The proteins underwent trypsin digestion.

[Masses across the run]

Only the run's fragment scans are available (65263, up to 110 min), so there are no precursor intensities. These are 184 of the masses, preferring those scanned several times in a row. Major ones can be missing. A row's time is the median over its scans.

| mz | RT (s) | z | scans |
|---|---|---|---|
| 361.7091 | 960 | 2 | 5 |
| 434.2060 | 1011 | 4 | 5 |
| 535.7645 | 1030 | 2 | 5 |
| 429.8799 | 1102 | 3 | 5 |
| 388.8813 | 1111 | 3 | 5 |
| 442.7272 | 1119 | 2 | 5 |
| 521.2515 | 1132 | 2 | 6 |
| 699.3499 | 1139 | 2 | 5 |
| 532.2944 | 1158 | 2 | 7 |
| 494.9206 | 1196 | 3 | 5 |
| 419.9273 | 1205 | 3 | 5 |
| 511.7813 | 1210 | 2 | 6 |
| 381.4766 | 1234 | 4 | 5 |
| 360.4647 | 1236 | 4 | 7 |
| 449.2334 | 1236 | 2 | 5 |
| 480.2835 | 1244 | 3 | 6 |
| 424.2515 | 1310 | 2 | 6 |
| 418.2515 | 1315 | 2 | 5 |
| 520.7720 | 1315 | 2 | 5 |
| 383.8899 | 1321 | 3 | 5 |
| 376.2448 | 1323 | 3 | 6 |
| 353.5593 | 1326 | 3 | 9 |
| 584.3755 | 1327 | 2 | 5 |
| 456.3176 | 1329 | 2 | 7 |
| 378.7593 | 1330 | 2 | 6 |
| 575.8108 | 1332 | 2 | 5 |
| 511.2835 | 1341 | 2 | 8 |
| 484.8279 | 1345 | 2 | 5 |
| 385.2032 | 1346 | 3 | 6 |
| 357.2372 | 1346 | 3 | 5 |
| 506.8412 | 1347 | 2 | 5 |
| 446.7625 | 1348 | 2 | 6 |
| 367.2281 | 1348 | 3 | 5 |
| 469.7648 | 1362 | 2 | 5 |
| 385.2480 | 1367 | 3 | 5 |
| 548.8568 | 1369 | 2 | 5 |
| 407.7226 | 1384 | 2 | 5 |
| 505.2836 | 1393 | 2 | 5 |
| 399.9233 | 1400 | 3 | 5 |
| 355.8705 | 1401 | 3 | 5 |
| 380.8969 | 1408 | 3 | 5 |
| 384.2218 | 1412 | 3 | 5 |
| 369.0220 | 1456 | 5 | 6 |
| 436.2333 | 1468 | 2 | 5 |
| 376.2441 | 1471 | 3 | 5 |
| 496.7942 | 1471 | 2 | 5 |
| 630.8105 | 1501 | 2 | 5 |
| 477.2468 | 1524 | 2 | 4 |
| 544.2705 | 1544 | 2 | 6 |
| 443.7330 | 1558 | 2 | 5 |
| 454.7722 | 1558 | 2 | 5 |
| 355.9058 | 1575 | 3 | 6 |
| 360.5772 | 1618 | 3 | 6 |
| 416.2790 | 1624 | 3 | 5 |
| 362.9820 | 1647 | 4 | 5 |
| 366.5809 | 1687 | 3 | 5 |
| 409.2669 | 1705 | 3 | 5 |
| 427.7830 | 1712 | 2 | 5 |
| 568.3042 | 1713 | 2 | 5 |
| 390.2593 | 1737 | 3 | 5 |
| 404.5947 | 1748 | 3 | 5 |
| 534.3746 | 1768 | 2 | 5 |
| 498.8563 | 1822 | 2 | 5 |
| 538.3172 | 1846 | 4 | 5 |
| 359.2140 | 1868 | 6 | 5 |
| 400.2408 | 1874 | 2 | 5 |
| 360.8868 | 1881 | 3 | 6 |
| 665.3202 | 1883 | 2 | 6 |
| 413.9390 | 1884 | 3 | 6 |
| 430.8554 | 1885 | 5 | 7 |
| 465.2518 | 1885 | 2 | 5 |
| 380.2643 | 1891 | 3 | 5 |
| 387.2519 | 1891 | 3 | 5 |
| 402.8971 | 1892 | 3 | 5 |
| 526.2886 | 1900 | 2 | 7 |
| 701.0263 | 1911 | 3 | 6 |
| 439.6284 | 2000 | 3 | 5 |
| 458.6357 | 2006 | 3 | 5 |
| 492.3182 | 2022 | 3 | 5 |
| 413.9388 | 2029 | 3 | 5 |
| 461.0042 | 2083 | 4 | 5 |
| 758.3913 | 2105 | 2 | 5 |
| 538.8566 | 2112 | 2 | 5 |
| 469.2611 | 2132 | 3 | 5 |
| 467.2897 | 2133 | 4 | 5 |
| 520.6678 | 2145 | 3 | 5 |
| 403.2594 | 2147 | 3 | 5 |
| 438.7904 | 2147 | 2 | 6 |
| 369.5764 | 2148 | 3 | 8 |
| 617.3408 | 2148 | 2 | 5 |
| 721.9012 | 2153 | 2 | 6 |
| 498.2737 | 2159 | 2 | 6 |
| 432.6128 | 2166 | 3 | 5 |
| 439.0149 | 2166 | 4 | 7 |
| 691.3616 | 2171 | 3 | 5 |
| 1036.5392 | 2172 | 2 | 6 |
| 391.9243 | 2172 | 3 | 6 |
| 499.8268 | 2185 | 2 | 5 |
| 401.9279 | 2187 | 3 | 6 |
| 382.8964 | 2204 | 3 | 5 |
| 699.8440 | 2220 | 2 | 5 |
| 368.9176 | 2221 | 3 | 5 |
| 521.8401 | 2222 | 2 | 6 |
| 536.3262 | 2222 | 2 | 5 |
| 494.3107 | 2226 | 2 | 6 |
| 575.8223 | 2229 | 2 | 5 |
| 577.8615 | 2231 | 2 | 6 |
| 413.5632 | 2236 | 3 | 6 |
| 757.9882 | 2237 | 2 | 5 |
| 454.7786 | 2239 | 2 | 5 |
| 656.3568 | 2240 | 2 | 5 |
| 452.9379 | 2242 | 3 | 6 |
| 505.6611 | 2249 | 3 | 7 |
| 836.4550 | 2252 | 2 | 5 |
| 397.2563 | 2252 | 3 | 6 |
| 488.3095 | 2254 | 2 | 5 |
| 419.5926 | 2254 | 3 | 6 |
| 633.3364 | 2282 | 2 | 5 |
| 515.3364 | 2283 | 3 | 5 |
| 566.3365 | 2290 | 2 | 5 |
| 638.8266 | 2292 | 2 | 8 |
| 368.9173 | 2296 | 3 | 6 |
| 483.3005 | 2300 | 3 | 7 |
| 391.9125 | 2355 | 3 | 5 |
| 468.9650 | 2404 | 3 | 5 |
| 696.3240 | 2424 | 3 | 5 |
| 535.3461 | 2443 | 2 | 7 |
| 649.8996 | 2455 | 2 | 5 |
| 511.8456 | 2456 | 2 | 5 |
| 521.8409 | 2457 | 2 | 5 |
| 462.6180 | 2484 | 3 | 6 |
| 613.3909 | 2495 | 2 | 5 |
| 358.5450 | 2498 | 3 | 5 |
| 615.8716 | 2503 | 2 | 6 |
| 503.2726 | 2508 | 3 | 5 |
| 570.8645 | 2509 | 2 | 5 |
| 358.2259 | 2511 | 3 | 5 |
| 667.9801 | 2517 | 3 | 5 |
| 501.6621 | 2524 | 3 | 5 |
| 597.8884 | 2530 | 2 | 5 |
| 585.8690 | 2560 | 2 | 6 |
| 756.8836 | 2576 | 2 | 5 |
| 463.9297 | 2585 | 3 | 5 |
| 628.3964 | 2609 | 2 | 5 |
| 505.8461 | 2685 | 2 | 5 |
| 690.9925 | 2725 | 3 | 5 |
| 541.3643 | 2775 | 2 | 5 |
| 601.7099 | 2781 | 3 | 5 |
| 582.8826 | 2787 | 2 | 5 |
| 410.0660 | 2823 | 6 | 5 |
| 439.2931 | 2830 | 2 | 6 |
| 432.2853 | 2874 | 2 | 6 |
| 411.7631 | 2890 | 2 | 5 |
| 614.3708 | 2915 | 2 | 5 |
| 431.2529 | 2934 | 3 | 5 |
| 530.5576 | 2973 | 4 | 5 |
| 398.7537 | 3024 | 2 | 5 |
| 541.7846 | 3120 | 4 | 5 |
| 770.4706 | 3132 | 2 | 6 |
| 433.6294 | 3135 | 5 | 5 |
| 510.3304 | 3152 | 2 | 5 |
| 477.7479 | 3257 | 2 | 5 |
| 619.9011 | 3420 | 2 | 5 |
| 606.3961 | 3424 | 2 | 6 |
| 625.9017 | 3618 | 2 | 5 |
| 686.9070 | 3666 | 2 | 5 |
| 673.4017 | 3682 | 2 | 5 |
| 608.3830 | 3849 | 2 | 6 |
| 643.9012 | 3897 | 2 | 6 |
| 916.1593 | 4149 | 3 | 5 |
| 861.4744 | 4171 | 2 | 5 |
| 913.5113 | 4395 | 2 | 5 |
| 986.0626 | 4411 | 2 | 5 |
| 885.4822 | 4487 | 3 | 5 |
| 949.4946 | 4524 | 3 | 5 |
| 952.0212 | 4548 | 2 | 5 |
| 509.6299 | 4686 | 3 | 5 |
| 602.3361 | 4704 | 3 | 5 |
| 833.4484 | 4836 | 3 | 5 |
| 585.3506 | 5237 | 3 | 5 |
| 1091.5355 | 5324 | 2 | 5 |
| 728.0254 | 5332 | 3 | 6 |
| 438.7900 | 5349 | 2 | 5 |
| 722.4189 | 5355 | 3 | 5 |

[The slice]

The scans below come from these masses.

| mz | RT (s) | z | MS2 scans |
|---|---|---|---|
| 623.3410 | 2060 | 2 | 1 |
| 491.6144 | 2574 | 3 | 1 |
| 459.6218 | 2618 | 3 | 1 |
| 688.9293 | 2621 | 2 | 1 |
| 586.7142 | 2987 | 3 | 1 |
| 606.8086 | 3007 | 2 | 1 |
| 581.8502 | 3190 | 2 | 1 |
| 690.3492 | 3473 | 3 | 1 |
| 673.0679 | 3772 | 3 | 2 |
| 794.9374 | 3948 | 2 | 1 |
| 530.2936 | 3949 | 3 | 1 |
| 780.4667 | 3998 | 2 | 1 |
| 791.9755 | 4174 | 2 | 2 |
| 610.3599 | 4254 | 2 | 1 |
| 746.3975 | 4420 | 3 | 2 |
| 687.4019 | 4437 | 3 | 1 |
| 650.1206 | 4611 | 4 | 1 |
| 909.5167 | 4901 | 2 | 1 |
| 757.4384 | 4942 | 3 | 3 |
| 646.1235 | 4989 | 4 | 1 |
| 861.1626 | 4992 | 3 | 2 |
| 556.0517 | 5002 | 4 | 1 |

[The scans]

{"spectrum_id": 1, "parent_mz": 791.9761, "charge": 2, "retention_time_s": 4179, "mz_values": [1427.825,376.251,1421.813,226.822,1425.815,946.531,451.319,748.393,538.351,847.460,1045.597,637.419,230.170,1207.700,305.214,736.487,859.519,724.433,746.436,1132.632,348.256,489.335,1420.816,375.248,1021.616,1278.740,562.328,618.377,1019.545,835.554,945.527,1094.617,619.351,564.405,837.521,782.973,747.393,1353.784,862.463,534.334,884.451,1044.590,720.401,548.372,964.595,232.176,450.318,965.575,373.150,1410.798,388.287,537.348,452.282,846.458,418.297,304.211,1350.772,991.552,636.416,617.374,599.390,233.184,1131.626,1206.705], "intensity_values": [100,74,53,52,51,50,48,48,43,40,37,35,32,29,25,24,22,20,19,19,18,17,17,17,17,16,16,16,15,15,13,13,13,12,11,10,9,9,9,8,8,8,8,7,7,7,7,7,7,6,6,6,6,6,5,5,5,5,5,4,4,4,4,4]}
What it could be:
1. (tmtpro)-AWGEVVVSK(tmtpro) (confidence 99%)
Peak annotations: [(376.25, "b(1)"), (946.53, "b(6)"), (451.32, "y(1)"), (748.39, "b(4)"), (538.35, "y(2)"), (847.46, "b(5)"), (1045.60, "b(7)"), (637.42, "y(3)"), (1207.70, "y(8)"), (305.21, "tag ion"), (736.49, "y(4)"), (1132.63, "b(8)"), (348.26, "a(1)"), (1021.62, "y(7)"), (562.33, "b(2)"), (835.55, "y(5)"), (619.35, "b(3)"), (782.97, "p-H2O++"), (534.33, "a(2)"), (720.40, "a(4)"), (964.60, "y(6)"), (373.15, "internal WGE")]

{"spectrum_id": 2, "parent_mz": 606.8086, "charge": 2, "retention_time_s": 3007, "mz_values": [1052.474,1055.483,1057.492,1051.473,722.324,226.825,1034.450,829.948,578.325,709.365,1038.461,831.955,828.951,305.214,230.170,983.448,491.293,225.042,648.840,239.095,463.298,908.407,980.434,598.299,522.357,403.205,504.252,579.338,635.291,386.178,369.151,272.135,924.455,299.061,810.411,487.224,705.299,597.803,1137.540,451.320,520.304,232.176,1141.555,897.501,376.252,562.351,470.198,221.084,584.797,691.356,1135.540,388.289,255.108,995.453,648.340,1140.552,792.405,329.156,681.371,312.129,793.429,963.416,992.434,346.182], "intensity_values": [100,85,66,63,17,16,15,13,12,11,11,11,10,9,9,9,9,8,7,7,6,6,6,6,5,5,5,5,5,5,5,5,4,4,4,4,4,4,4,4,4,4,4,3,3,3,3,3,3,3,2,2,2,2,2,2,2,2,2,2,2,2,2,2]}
What it could be:
1. (tmtpro)-WSMTGGNR (confidence 99%)
Peak annotations: [(722.32, "y(7)"), (578.33, "b(2)"), (709.37, "b(3)"), (305.21, "tag ion"), (491.29, "b(1)"), (463.30, "a(1)"), (598.30, "p-NH3++"), (403.21, "y(4)"), (504.25, "y(5)"), (635.29, "y(6)"), (386.18, "y(4)-NH3"), (272.14, "y(2)-NH3"), (924.46, "b(6)"), (810.41, "b(4)"), (487.22, "y(5)-NH3"), (705.30, "y(7)-NH3"), (597.80, "p-H2O++"), (691.36, "b(3)-H2O"), (792.41, "b(4)-H2O"), (329.16, "y(3)-NH3"), (681.37, "a(3)"), (346.18, "y(3)")]

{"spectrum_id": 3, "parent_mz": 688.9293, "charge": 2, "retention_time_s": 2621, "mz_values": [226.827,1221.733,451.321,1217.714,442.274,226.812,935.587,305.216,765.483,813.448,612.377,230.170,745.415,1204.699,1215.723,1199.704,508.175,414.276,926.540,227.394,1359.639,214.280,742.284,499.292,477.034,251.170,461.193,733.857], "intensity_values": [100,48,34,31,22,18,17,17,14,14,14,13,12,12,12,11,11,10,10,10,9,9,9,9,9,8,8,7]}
What it could be:
1. (tmtpro)-HGISNLK(tmtpro) (confidence 98%)
Peak annotations: [(451.32, "y(1)"), (442.27, "b(1)"), (935.59, "y(6)"), (305.22, "tag ion"), (765.48, "y(4)"), (813.45, "b(5)"), (612.38, "b(3)"), (414.28, "a(1)"), (926.54, "b(6)"), (499.29, "b(2)")]

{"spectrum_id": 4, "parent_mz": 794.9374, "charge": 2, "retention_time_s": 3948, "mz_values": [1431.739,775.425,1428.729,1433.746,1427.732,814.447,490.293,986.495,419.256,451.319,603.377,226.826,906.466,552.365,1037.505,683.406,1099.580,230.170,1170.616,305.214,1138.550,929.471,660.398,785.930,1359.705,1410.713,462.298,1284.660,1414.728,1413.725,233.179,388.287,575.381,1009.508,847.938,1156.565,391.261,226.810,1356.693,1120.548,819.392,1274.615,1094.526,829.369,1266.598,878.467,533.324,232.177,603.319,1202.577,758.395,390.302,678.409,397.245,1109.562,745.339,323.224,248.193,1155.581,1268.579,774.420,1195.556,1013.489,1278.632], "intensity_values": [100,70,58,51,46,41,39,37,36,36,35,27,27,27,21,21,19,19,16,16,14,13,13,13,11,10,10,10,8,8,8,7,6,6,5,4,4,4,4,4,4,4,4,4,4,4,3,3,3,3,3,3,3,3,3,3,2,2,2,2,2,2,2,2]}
What it could be:
1. (tmtpro)-NALGDMMTK(tmtpro) (confidence 99%)
Peak annotations: [(775.43, "b(5)"), (814.45, "y(4)"), (490.29, "b(2)"), (986.50, "y(6)"), (419.26, "b(1)"), (451.32, "y(1)"), (603.38, "b(3)"), (906.47, "b(6)"), (552.37, "y(2)"), (1037.51, "b(7)"), (683.41, "y(3)"), (1099.58, "y(7)"), (1170.62, "y(8)"), (305.21, "tag ion"), (1138.55, "b(8)"), (929.47, "y(5)"), (660.40, "b(4)"), (785.93, "p-H2O++"), (462.30, "a(2)"), (575.38, "a(3)"), (1009.51, "a(7)"), (391.26, "a(1)"), (1120.55, "b(8)-H2O"), (878.47, "a(6)"), (758.40, "b(5)-NH3")]

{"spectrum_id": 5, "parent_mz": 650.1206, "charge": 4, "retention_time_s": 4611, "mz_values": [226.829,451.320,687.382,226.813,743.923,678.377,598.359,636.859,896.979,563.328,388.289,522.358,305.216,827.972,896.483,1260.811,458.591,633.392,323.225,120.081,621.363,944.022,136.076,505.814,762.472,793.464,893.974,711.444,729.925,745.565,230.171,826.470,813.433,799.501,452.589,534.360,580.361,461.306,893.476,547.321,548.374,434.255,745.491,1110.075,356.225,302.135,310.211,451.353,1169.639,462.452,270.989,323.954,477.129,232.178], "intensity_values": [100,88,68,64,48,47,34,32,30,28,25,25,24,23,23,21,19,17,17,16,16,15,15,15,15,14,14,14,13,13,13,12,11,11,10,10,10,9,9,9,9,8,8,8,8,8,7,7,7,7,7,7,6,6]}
What it could be:
1. (tmtpro)-ESGK(tmtpro)DFTLVSVDLM(ox)K(tmtpro) (confidence 99%)
Peak annotations: [(451.32, "y(1)"), (687.38, "b(7)++"), (743.92, "b(8)++"), (678.38, "b(7)-H2O++"), (598.36, "y(2)"), (636.86, "b(6)++"), (563.33, "b(5)++"), (305.22, "tag ion"), (827.97, "b(10)-H2O++"), (120.08, "Imm-F"), (944.02, "b(12)++"), (505.81, "b(4)++"), (762.47, "y(4)-CH4SO"), (793.46, "b(9)++"), (711.44, "y(3)"), (826.47, "y(4)"), (534.36, "y(2)-CH4SO"), (547.32, "y(7)-H2O++"), (434.26, "b(1)"), (356.23, "y(3)++"), (302.14, "internal SVD")]

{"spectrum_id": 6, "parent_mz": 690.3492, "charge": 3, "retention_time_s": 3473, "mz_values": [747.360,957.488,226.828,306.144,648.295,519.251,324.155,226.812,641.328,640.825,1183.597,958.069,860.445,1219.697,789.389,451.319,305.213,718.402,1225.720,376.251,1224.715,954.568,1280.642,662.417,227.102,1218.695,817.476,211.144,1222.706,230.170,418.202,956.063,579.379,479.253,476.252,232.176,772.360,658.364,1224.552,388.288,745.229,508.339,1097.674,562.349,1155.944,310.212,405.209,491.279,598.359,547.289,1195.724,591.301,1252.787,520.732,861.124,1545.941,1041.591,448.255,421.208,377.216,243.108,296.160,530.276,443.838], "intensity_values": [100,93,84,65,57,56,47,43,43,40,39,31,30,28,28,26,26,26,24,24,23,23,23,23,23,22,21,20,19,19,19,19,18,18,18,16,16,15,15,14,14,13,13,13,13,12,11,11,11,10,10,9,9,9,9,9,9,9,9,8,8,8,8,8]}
What it could be:
1. TGFVAANQPPEPIVETGADR (confidence 99%)
Peak annotations: [(747.36, "y(7)"), (957.49, "y(9)"), (306.14, "b(3)"), (648.30, "y(6)"), (519.25, "y(5)"), (324.16, "internal PPE"), (641.33, "y(12)++ isotope"), (640.83, "y(12)++"), (1183.60, "y(11)"), (860.45, "y(8)"), (789.39, "b(8)"), (1280.64, "y(12)"), (227.10, "internal PE"), (211.14, "internal PI"), (418.20, "y(4)"), (479.25, "y(9)++"), (476.25, "b(5)"), (772.36, "b(8)-NH3"), (310.21, "internal PIV"), (405.21, "b(4)"), (547.29, "b(6)"), (448.26, "a(5)"), (421.21, "internal PPEP"), (377.22, "a(4)"), (243.11, "internal NQ")]

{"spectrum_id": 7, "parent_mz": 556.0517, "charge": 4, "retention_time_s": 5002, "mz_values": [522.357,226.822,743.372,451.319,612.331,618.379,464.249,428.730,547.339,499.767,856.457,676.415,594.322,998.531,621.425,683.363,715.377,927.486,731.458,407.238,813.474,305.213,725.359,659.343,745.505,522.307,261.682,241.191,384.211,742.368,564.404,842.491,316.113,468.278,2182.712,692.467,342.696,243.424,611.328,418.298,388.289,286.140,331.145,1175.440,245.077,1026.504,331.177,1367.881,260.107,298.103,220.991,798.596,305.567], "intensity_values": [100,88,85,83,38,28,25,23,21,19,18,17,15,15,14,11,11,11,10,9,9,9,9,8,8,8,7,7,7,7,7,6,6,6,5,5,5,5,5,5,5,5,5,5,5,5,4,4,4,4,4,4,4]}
What it could be:
1. (tmtpro)-YGSMIAAMGVEDAVAK(tmtpro) (confidence 75%)
2. (tmtpro)-YGSMLAAMGVEDAVAK(tmtpro) (confidence 20%)
The I/L forms fit the peaks equally well.
Peak annotations under the best match: [(522.36, "y(2)"), (743.37, "b(4)"), (451.32, "y(1)"), (612.33, "b(3)"), (856.46, "b(5)"), (594.32, "b(3)-H2O"), (998.53, "b(7)"), (621.43, "y(3)"), (715.38, "a(4)"), (927.49, "b(6)"), (305.21, "tag ion"), (725.36, "b(4)-H2O"), (261.68, "y(2)++"), (316.11, "internal EDA"), (468.28, "b(1)"), (692.47, "y(4)"), (286.14, "internal GVE"), (331.15, "internal AAMG"), (245.08, "internal ED"), (260.11, "internal AMG"), (298.10, "internal EDA-H2O")]

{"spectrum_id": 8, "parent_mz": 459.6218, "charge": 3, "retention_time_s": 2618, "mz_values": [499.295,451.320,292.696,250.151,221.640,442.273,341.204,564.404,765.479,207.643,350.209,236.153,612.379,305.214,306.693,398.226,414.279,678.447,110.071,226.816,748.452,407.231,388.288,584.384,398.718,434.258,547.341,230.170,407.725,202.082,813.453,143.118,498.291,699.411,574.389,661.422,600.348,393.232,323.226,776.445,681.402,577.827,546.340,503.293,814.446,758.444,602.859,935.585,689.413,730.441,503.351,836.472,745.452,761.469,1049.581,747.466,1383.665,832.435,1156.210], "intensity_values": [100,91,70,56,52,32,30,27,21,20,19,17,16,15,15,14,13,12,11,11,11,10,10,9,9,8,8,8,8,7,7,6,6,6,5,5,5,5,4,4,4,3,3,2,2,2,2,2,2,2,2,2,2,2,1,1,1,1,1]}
The same neutral mass as scan 3, at another charge and at about the same time. The peaks in common include scan 3's b(1), b(2), b(3), b(5), y(1), y(4) and y(6).
What it could be:
1. (tmtpro)-HGISNLK(tmtpro) (confidence 99%)
Peak annotations: [(499.30, "b(2)"), (451.32, "y(1)"), (250.15, "b(2)++"), (221.64, "b(1)++"), (442.27, "b(1)"), (341.20, "b(4)-H2O++"), (564.40, "y(2)"), (765.48, "y(4)"), (350.21, "b(4)++"), (612.38, "b(3)"), (305.21, "tag ion"), (306.69, "b(3)++"), (398.23, "b(5)-H2O++"), (414.28, "a(1)"), (678.45, "y(3)"), (110.07, "Imm-H"), (748.45, "y(4)-NH3"), (407.23, "b(5)++"), (584.38, "a(3)"), (398.72, "b(5)-NH3++"), (202.08, "internal SN"), (813.45, "b(5)"), (699.41, "b(4)"), (661.42, "y(3)-NH3"), (681.40, "b(4)-H2O"), (935.59, "y(6)"), (747.47, "y(4)-H2O")]

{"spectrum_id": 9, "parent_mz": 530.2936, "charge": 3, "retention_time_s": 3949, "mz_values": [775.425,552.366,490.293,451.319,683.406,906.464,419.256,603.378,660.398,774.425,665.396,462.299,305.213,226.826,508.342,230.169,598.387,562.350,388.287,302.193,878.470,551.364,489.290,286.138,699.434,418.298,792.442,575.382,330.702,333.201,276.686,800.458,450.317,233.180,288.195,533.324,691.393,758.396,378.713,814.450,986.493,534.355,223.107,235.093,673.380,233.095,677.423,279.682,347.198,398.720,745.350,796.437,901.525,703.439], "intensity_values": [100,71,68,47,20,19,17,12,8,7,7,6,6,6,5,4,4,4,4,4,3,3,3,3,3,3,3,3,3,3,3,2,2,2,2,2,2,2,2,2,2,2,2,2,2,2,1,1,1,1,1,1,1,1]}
Same neutral mass as scan 4, in a different charge state and at about the same time. Recurring here: that scan's b(4), b(5), b(6), y(1), y(2), y(3), y(4) and y(6).
What it could be:
1. (tmtpro)-NALGDMMTK(tmtpro) (confidence 99%)
Peak annotations: [(775.43, "b(5)"), (552.37, "y(2)"), (490.29, "b(2)"), (451.32, "y(1)"), (683.41, "y(3)"), (906.46, "b(6)"), (419.26, "b(1)"), (603.38, "b(3)"), (660.40, "b(4)"), (665.40, "y(3)-H2O"), (462.30, "a(2)"), (305.21, "tag ion"), (878.47, "a(6)"), (286.14, "internal LGD"), (575.38, "a(3)"), (333.20, "y(3)-H2O++"), (276.69, "y(2)++"), (758.40, "b(5)-NH3"), (814.45, "y(4)"), (986.49, "y(6)"), (534.36, "y(2)-H2O"), (233.10, "internal MT"), (398.72, "y(4)-H2O++"), (796.44, "y(4)-H2O")]

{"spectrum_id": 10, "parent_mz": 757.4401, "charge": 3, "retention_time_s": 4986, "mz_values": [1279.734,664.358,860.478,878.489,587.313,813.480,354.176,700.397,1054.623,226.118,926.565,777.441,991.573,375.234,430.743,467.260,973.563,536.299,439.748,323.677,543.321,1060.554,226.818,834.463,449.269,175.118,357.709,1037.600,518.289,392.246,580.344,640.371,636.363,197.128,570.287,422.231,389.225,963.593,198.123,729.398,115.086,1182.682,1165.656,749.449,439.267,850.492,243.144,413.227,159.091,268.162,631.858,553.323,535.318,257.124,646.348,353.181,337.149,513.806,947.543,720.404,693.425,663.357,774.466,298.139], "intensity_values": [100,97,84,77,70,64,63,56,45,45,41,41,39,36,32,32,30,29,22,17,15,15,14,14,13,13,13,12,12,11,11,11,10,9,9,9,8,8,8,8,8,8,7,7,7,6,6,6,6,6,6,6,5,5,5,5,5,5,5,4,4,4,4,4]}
What it could be:
1. (tmtpro)-SGSQLTIPQQLILPDTVR (confidence 99%)
Peak annotations: [(1279.73, "y(11)"), (664.36, "b(4)"), (860.48, "b(6)-H2O"), (878.49, "b(6)"), (587.31, "y(5)"), (813.48, "y(7)"), (354.18, "internal PQQ"), (700.40, "y(6)"), (1054.62, "y(9)"), (226.12, "internal PQ"), (926.57, "y(8)"), (777.44, "b(5)"), (991.57, "b(7)"), (375.23, "y(3)"), (467.26, "internal IPQQ"), (973.56, "b(7)-H2O"), (536.30, "b(3)"), (449.27, "b(2)"), (175.12, "y(1)"), (1037.60, "y(9)-NH3"), (518.29, "b(3)-H2O"), (392.25, "b(1)"), (580.34, "internal PQQLI"), (640.37, "y(11)++"), (636.36, "a(4)"), (570.29, "y(5)-NH3"), (198.12, "internal PQ-CO"), (1182.68, "y(10)"), (1165.66, "y(10)-NH3"), (749.45, "a(5)"), (850.49, "a(6)"), (631.86, "y(11)-NH3++"), (257.12, "internal QQ"), (646.35, "b(4)-H2O"), (693.43, "internal PQQLIL")]

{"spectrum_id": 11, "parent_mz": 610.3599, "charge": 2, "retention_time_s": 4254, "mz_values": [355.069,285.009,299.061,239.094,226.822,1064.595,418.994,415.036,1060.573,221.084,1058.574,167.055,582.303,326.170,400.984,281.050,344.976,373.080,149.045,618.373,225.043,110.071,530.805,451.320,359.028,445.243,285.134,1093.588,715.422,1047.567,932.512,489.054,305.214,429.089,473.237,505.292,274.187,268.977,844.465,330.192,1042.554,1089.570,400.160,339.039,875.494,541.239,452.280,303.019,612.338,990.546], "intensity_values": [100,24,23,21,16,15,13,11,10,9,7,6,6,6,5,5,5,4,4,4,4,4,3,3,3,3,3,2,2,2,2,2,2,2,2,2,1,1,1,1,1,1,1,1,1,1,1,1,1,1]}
What it could be:
1. (tmtpro)-AELWAGIR (confidence 90%)
Peak annotations: [(618.37, "b(3)"), (715.42, "y(6)"), (932.51, "b(6)"), (305.21, "tag ion"), (505.29, "b(2)"), (844.47, "y(7)"), (875.49, "b(5)")]

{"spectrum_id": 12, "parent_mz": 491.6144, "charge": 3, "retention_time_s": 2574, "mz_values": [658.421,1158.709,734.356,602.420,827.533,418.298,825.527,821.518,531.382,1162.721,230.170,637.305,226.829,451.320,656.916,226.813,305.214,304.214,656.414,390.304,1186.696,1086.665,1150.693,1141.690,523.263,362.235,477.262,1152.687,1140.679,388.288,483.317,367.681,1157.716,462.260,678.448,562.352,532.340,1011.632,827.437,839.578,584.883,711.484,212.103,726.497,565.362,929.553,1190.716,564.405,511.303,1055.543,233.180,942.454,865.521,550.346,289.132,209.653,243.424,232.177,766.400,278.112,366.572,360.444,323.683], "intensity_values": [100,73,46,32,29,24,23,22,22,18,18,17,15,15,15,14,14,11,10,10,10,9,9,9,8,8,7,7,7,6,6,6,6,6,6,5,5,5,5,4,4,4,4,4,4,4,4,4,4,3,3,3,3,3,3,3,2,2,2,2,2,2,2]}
What it could be:
1. (tmtpro)-IIAHPNYNAR (confidence 99%)
Peak annotations: [(734.36, "y(6)"), (602.42, "b(3)"), (418.30, "b(1)"), (531.38, "b(2)"), (637.31, "y(5)"), (305.21, "tag ion"), (390.30, "a(1)"), (523.26, "y(4)"), (367.68, "y(6)++"), (1055.54, "y(9)"), (942.45, "y(8)")]

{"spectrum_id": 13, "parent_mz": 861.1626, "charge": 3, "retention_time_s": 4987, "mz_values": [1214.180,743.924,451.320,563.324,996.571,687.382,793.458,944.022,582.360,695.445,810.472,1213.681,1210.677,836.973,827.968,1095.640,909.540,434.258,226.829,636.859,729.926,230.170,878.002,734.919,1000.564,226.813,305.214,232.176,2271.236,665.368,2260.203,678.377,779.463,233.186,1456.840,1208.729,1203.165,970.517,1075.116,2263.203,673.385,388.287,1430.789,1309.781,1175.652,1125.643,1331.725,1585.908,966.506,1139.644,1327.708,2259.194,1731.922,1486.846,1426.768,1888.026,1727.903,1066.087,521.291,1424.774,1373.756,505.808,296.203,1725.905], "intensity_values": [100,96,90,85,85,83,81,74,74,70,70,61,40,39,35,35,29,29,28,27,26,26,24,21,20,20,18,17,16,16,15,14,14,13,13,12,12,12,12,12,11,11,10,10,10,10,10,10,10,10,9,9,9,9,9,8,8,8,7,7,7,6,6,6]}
Against scan 5, the neutral mass is about 15.99 Da lighter. Shared peaks include scan 5's b(4)++, b(5)++, b(6)++, b(7)++, b(8)++, b(9)++, b(12)++ and y(1). Moved by the same mass: that scan's y(2) to 582.36, y(3) to 695.45, y(4) to 810.47.
What it could be:
1. (tmtpro)-ESGK(tmtpro)DFTLVSVDLMK(tmtpro) (confidence 99%)
Peak annotations: [(743.92, "b(8)++"), (451.32, "y(1)"), (563.32, "b(5)++"), (996.57, "y(6)"), (687.38, "b(7)++"), (793.46, "b(9)++"), (944.02, "b(12)++"), (582.36, "y(2)"), (695.45, "y(3)"), (810.47, "y(4)"), (836.97, "b(10)++"), (827.97, "b(10)-H2O++"), (1095.64, "y(7)"), (909.54, "y(5)"), (434.26, "b(1)"), (636.86, "b(6)++"), (878.00, "b(11)-NH3++"), (734.92, "b(8)-H2O++"), (1000.56, "b(13)++"), (305.21, "tag ion"), (678.38, "b(7)-H2O++"), (1456.84, "y(10)"), (1208.73, "y(8)"), (1309.78, "y(9)"), (1125.64, "b(5)"), (1585.91, "b(9)"), (1486.85, "b(8)"), (1066.09, "b(14)++"), (521.29, "b(2)"), (1373.76, "b(7)"), (505.81, "b(4)++")]

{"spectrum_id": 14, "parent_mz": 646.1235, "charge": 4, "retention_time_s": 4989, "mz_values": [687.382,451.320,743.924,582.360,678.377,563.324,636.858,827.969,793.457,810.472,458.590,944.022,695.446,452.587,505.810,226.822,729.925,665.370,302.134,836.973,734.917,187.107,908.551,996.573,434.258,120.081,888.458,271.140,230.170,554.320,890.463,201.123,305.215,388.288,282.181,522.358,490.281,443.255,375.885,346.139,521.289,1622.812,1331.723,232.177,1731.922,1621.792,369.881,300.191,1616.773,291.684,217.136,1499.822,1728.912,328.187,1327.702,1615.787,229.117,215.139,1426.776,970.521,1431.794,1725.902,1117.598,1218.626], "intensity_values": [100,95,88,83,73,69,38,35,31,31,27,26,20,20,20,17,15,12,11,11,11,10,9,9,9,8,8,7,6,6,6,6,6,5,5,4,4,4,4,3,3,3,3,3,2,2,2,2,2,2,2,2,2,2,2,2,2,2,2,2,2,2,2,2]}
Same neutral mass as scan 13, in a different charge state and at about the same time. The peaks in common include scan 13's b(9)++, b(10)++, b(12)++, y(1), y(2), y(3), y(4) and y(6).
What it could be:
1. (tmtpro)-ESGK(tmtpro)DFTLVSVDLMK(tmtpro) (confidence 99%)
Peak annotations: [(687.38, "b(7)++"), (451.32, "y(1)"), (743.92, "b(8)++"), (582.36, "y(2)"), (678.38, "b(7)-H2O++"), (563.32, "b(5)++"), (636.86, "b(6)++"), (827.97, "b(10)-H2O++"), (793.46, "b(9)++"), (810.47, "y(4)"), (944.02, "b(12)++"), (695.45, "y(3)"), (505.81, "b(4)++"), (302.13, "internal SVD"), (836.97, "b(10)++"), (734.92, "b(8)-H2O++"), (187.11, "internal VS"), (996.57, "y(6)"), (434.26, "b(1)"), (120.08, "Imm-F"), (554.32, "b(5)-H2O++"), (201.12, "internal DL-CO"), (305.22, "tag ion"), (282.18, "internal LVS-H2O"), (490.28, "y(6)-NH3++"), (521.29, "b(2)"), (300.19, "internal LVS"), (291.68, "y(2)++"), (328.19, "internal VDL"), (229.12, "internal DL"), (215.14, "internal TL")]

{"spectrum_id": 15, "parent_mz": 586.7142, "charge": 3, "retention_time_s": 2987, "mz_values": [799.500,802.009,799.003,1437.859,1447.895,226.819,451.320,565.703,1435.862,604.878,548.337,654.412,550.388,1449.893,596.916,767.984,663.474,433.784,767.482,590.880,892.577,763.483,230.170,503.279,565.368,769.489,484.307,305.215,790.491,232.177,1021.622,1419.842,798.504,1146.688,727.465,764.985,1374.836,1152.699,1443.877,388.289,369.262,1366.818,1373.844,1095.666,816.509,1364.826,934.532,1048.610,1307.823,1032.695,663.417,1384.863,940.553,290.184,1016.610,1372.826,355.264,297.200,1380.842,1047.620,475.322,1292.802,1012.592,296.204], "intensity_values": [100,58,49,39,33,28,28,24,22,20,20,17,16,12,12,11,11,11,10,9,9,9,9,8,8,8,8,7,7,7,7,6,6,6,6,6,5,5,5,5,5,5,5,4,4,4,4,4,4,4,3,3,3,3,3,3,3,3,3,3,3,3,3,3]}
What it could be:
1. (tmtpro)-K(tmtpro)ETQLVK(tmtpro) (confidence 99%)
Peak annotations: [(451.32, "y(1)"), (604.88, "b(5)++"), (548.34, "b(4)++"), (654.41, "b(6)++"), (550.39, "y(2)"), (663.47, "y(3)"), (433.78, "b(2)++"), (892.58, "y(5)"), (484.31, "b(3)++"), (305.22, "tag ion"), (1021.62, "y(6)"), (369.26, "b(1)++"), (1095.67, "b(4)"), (1307.82, "b(6)")]

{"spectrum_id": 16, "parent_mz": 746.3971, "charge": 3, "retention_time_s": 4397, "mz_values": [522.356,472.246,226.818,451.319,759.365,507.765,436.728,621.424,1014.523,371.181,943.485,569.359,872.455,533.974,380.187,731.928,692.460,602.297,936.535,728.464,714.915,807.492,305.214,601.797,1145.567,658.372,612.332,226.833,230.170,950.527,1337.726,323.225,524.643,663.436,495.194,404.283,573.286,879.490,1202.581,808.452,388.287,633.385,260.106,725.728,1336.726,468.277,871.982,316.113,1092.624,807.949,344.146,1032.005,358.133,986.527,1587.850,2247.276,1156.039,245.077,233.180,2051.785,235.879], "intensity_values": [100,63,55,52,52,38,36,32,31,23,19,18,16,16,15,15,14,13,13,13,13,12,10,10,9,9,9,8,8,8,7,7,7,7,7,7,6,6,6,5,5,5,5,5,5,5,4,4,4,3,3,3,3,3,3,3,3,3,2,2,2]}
What it could be:
1. (tmtpro)-YGSM(ox)IAAMGVEDAVAK(tmtpro) (confidence 75%)
2. (tmtpro)-YGSM(ox)LAAMGVEDAVAK(tmtpro) (confidence 20%)
The I/L forms fit the peaks equally well.
Peak annotations under the best match: [(522.36, "y(2)"), (451.32, "y(1)"), (759.37, "b(4)"), (621.42, "y(3)"), (1014.52, "b(7)"), (943.49, "b(6)"), (872.46, "b(5)"), (692.46, "y(4)"), (936.54, "y(6)"), (807.49, "y(5)"), (305.21, "tag ion"), (1145.57, "b(8)"), (612.33, "b(3)"), (950.53, "b(7)-CH4SO"), (879.49, "b(6)-CH4SO"), (1202.58, "b(9)"), (808.45, "b(5)-CH4SO"), (260.11, "internal AMG"), (468.28, "b(1)"), (316.11, "internal EDA"), (1092.62, "y(8)"), (344.15, "internal VED"), (986.53, "a(7)"), (245.08, "internal ED")]

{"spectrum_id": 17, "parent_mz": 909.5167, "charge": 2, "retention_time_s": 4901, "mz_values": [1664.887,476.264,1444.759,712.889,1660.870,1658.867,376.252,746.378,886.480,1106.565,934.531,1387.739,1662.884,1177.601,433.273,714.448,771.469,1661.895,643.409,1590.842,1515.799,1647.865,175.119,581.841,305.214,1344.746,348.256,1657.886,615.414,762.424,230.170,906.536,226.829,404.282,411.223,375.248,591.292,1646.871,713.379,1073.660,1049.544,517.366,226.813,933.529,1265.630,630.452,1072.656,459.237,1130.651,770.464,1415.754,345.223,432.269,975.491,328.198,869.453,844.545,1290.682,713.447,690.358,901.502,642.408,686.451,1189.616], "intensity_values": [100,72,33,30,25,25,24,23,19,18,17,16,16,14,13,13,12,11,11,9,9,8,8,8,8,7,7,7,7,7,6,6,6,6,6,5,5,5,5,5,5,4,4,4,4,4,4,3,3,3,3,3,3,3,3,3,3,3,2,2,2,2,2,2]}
What it could be:
1. (tmtpro)-VLLVDLDPQSSATR (confidence 90%)
Peak annotations: [(746.38, "y(7)"), (175.12, "y(1)"), (305.21, "tag ion"), (404.28, "b(1)"), (1073.66, "b(7) isotope"), (517.37, "b(2)"), (630.45, "b(3)"), (1072.66, "b(7)"), (844.55, "b(5)")]
Probable co-eluting peptide: (tmtpro)-AGPLAGYPVVDMGIR, charge 2, m/z 910.50; its peaks: y(3) 345.22, b(2) 433.27, y(4) 476.26, y(5) 591.29, b(4) 643.41, y(6) 690.36, b(5) 714.45, b(6) 771.47, y(8) 886.48, b(7) 934.53, y(9) 1049.54, y(10) 1106.57, b(9) 1130.65, y(11) 1177.60, y(12) 1290.68, b(11) 1344.75, y(13) 1387.74, y(14) 1444.76

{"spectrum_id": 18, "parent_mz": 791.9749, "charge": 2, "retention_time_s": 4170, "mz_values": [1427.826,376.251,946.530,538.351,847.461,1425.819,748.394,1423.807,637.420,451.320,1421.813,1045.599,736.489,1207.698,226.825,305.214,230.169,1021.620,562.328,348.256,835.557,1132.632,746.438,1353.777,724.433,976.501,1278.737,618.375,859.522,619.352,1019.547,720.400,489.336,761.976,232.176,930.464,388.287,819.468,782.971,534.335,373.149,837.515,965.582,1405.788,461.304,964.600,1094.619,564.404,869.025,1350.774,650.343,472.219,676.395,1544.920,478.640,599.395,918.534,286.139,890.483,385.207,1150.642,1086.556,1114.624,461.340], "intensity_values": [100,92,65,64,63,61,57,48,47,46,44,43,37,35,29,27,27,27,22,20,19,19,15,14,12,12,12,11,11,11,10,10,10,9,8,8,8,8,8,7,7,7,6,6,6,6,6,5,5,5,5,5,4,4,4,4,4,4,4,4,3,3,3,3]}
Same precursor as scan 1 and at about the same time. Shared peaks include scan 1's y(1), y(2), y(3), y(4), y(5), y(6), y(7) and y(8).
What it could be:
1. (tmtpro)-AWGEVVVSK(tmtpro) (confidence 99%)
Peak annotations: [(376.25, "b(1)"), (946.53, "b(6)"), (538.35, "y(2)"), (847.46, "b(5)"), (748.39, "b(4)"), (637.42, "y(3)"), (451.32, "y(1)"), (1045.60, "b(7)"), (736.49, "y(4)"), (1207.70, "y(8)"), (305.21, "tag ion"), (1021.62, "y(7)"), (562.33, "b(2)"), (348.26, "a(1)"), (835.56, "y(5)"), (1132.63, "b(8)"), (619.35, "b(3)"), (720.40, "a(4)"), (819.47, "a(5)"), (782.97, "p-H2O++"), (534.34, "a(2)"), (373.15, "internal WGE"), (964.60, "y(6)"), (472.22, "internal WGEV"), (918.53, "a(6)"), (286.14, "internal GEV"), (385.21, "internal GEVV"), (1114.62, "b(8)-H2O")]

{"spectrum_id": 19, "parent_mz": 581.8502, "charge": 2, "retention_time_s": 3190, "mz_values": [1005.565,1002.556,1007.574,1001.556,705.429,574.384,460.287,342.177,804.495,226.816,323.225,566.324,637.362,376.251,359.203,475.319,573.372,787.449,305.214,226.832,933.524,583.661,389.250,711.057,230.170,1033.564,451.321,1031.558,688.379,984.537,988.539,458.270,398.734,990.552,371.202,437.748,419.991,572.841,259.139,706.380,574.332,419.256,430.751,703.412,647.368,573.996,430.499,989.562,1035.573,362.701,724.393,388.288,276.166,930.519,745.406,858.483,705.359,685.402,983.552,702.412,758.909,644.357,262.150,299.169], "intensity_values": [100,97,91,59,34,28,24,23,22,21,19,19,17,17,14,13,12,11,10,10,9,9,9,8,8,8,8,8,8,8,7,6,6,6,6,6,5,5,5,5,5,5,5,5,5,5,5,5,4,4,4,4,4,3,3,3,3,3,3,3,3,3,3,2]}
What it could be:
1. (tmtpro)-AVVMVPSR (confidence 99%)
Peak annotations: [(705.43, "b(4)"), (574.38, "b(3)"), (342.18, "y(3)-NH3"), (804.50, "b(5)"), (376.25, "b(1)"), (359.20, "y(3)"), (475.32, "b(2)"), (787.45, "y(7)"), (305.21, "tag ion"), (688.38, "y(6)"), (458.27, "y(4)"), (572.84, "p-H2O++"), (262.15, "y(2)")]

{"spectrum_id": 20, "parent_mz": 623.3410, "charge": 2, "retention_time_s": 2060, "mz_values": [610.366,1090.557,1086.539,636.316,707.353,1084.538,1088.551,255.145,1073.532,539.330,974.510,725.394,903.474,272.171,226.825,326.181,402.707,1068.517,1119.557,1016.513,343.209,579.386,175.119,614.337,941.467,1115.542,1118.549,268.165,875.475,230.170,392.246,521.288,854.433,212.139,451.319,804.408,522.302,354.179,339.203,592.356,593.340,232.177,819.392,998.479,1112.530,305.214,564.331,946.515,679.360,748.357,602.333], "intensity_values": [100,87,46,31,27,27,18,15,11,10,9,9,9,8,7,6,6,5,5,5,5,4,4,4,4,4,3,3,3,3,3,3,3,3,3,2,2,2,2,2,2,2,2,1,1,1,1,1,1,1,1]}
What it could be:
1. (tmtpro)-SEDAPVAPR (confidence 99%)
Peak annotations: [(610.37, "y(6)"), (636.32, "b(3)"), (707.35, "b(4)"), (255.15, "y(2)-NH3"), (539.33, "y(5)"), (974.51, "b(7)"), (725.39, "y(7)"), (903.47, "b(6)"), (272.17, "y(2)"), (326.18, "y(3)-NH3"), (343.21, "y(3)"), (175.12, "y(1)"), (614.34, "p-H2O++"), (268.17, "internal APV"), (875.48, "a(6)"), (392.25, "b(1)"), (521.29, "b(2)"), (854.43, "y(8)"), (804.41, "b(5)"), (522.30, "y(5)-NH3"), (339.20, "internal APVA"), (593.34, "y(6)-NH3"), (305.21, "tag ion"), (946.52, "a(7)"), (679.36, "a(4)")]

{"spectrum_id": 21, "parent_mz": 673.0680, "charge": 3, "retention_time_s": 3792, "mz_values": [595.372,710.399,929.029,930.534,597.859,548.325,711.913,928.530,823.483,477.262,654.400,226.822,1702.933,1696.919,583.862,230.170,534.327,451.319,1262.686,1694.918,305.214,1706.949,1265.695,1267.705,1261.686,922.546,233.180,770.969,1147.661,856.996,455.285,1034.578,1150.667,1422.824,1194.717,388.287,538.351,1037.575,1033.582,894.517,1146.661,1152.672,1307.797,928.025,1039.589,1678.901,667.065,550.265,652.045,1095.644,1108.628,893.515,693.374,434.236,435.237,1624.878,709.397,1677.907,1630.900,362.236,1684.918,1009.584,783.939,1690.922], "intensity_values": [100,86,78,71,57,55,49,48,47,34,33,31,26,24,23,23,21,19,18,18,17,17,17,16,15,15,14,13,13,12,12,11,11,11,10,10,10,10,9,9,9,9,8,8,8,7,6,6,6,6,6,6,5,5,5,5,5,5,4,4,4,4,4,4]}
What it could be:
1. (tmtpro)-GDK(tmtpro)WVLN(deam)GSK(tmtpro) (confidence 99%)
Peak annotations: [(595.37, "y(3)"), (710.40, "y(4)"), (597.86, "b(5)++"), (548.33, "b(4)++"), (711.91, "b(7)++"), (823.48, "y(5)"), (477.26, "b(2)"), (654.40, "b(6)++"), (451.32, "y(1)"), (305.21, "tag ion"), (922.55, "y(6)"), (770.97, "y(8)++"), (455.29, "b(3)++"), (1422.82, "b(7)"), (1194.72, "b(5)"), (538.35, "y(2)"), (1307.80, "b(6)"), (667.07, "p-H2O+++"), (1095.64, "b(4)"), (1108.63, "y(7)"), (693.37, "y(4)-NH3"), (362.24, "b(1)"), (783.94, "b(9)++")]

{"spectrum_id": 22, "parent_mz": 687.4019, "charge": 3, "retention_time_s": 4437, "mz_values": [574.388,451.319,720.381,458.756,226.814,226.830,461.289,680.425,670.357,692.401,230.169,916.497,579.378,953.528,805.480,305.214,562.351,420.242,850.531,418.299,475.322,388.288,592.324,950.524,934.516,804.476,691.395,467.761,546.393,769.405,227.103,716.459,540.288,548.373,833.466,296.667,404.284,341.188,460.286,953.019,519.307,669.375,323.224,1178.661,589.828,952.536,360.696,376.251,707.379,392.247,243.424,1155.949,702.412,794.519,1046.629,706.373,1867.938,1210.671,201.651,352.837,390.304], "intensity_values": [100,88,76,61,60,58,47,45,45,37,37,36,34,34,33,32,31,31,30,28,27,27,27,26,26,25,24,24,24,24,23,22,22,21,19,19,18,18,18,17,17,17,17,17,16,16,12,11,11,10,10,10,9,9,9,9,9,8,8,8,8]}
What it could be:
1. (tmtpro)-SEAQLTYLGLTQK(tmtpro) (confidence 99%)
Peak annotations: [(451.32, "y(1)"), (720.38, "b(4)"), (680.43, "y(3)"), (916.50, "b(6)-H2O"), (579.38, "y(2)"), (305.21, "tag ion"), (562.35, "y(2)-NH3"), (850.53, "y(5)"), (592.32, "b(3)"), (934.52, "b(6)"), (833.47, "b(5)"), (392.25, "b(1)"), (1210.67, "b(8)")]

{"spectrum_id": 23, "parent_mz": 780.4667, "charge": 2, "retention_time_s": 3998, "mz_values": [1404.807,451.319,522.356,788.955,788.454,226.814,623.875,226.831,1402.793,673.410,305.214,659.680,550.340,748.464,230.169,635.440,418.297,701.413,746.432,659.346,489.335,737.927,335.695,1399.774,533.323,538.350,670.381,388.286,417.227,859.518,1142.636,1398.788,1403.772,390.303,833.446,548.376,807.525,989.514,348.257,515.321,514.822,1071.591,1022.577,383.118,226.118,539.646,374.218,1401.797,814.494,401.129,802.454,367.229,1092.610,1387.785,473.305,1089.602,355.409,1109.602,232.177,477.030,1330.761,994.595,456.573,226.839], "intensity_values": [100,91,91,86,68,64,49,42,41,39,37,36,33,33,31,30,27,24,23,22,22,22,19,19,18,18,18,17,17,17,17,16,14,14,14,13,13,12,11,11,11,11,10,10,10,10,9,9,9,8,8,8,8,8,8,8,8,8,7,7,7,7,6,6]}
What it could be:
1. (tmtpro)-LAQELYSK(tmtpro) (confidence 99%)
Peak annotations: [(451.32, "y(1)"), (305.21, "tag ion"), (418.30, "b(1)"), (701.41, "y(3)"), (746.43, "b(4)"), (489.34, "b(2)"), (538.35, "y(2)"), (859.52, "b(5)"), (1142.64, "y(7)"), (390.30, "a(1)"), (1071.59, "y(6)"), (1022.58, "b(6)"), (814.49, "y(4)"), (1109.60, "b(7)")]

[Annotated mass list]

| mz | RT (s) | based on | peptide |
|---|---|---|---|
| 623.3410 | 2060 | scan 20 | (tmtpro)-SEDAPVAPR |
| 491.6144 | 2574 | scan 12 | (tmtpro)-IIAHPNYNAR |
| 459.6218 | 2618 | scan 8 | (tmtpro)-HGISNLK(tmtpro) |
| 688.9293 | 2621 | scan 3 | (tmtpro)-HGISNLK(tmtpro) |
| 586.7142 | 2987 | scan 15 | (tmtpro)-K(tmtpro)ETQLVK(tmtpro) |
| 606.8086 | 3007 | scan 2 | (tmtpro)-WSMTGGNR |
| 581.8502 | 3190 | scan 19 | (tmtpro)-AVVMVPSR |
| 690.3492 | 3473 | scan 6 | TGFVAANQPPEPIVETGADR |
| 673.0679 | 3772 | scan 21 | (tmtpro)-GDK(tmtpro)WVLN(deam)GSK(tmtpro) |
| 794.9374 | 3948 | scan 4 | (tmtpro)-NALGDMMTK(tmtpro) |
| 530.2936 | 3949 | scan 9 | (tmtpro)-NALGDMMTK(tmtpro) |
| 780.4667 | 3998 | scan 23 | (tmtpro)-LAQELYSK(tmtpro) |
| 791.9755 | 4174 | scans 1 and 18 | (tmtpro)-AWGEVVVSK(tmtpro) |
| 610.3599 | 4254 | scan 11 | (tmtpro)-AELWAGIR |
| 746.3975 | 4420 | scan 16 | (tmtpro)-YGSM(ox)IAAMGVEDAVAK(tmtpro) (I or L uncertain) |
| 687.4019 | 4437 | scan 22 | (tmtpro)-SEAQLTYLGLTQK(tmtpro) |
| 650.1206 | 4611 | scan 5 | (tmtpro)-ESGK(tmtpro)DFTLVSVDLM(ox)K(tmtpro) |
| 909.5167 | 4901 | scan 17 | (tmtpro)-VLLVDLDPQSSATR |
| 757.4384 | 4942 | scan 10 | (tmtpro)-SGSQLTIPQQLILPDTVR |
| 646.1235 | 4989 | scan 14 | (tmtpro)-ESGK(tmtpro)DFTLVSVDLMK(tmtpro) |
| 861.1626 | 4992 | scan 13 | (tmtpro)-ESGK(tmtpro)DFTLVSVDLMK(tmtpro) |
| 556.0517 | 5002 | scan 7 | (tmtpro)-YGSMIAAMGVEDAVAK(tmtpro) (I or L uncertain) |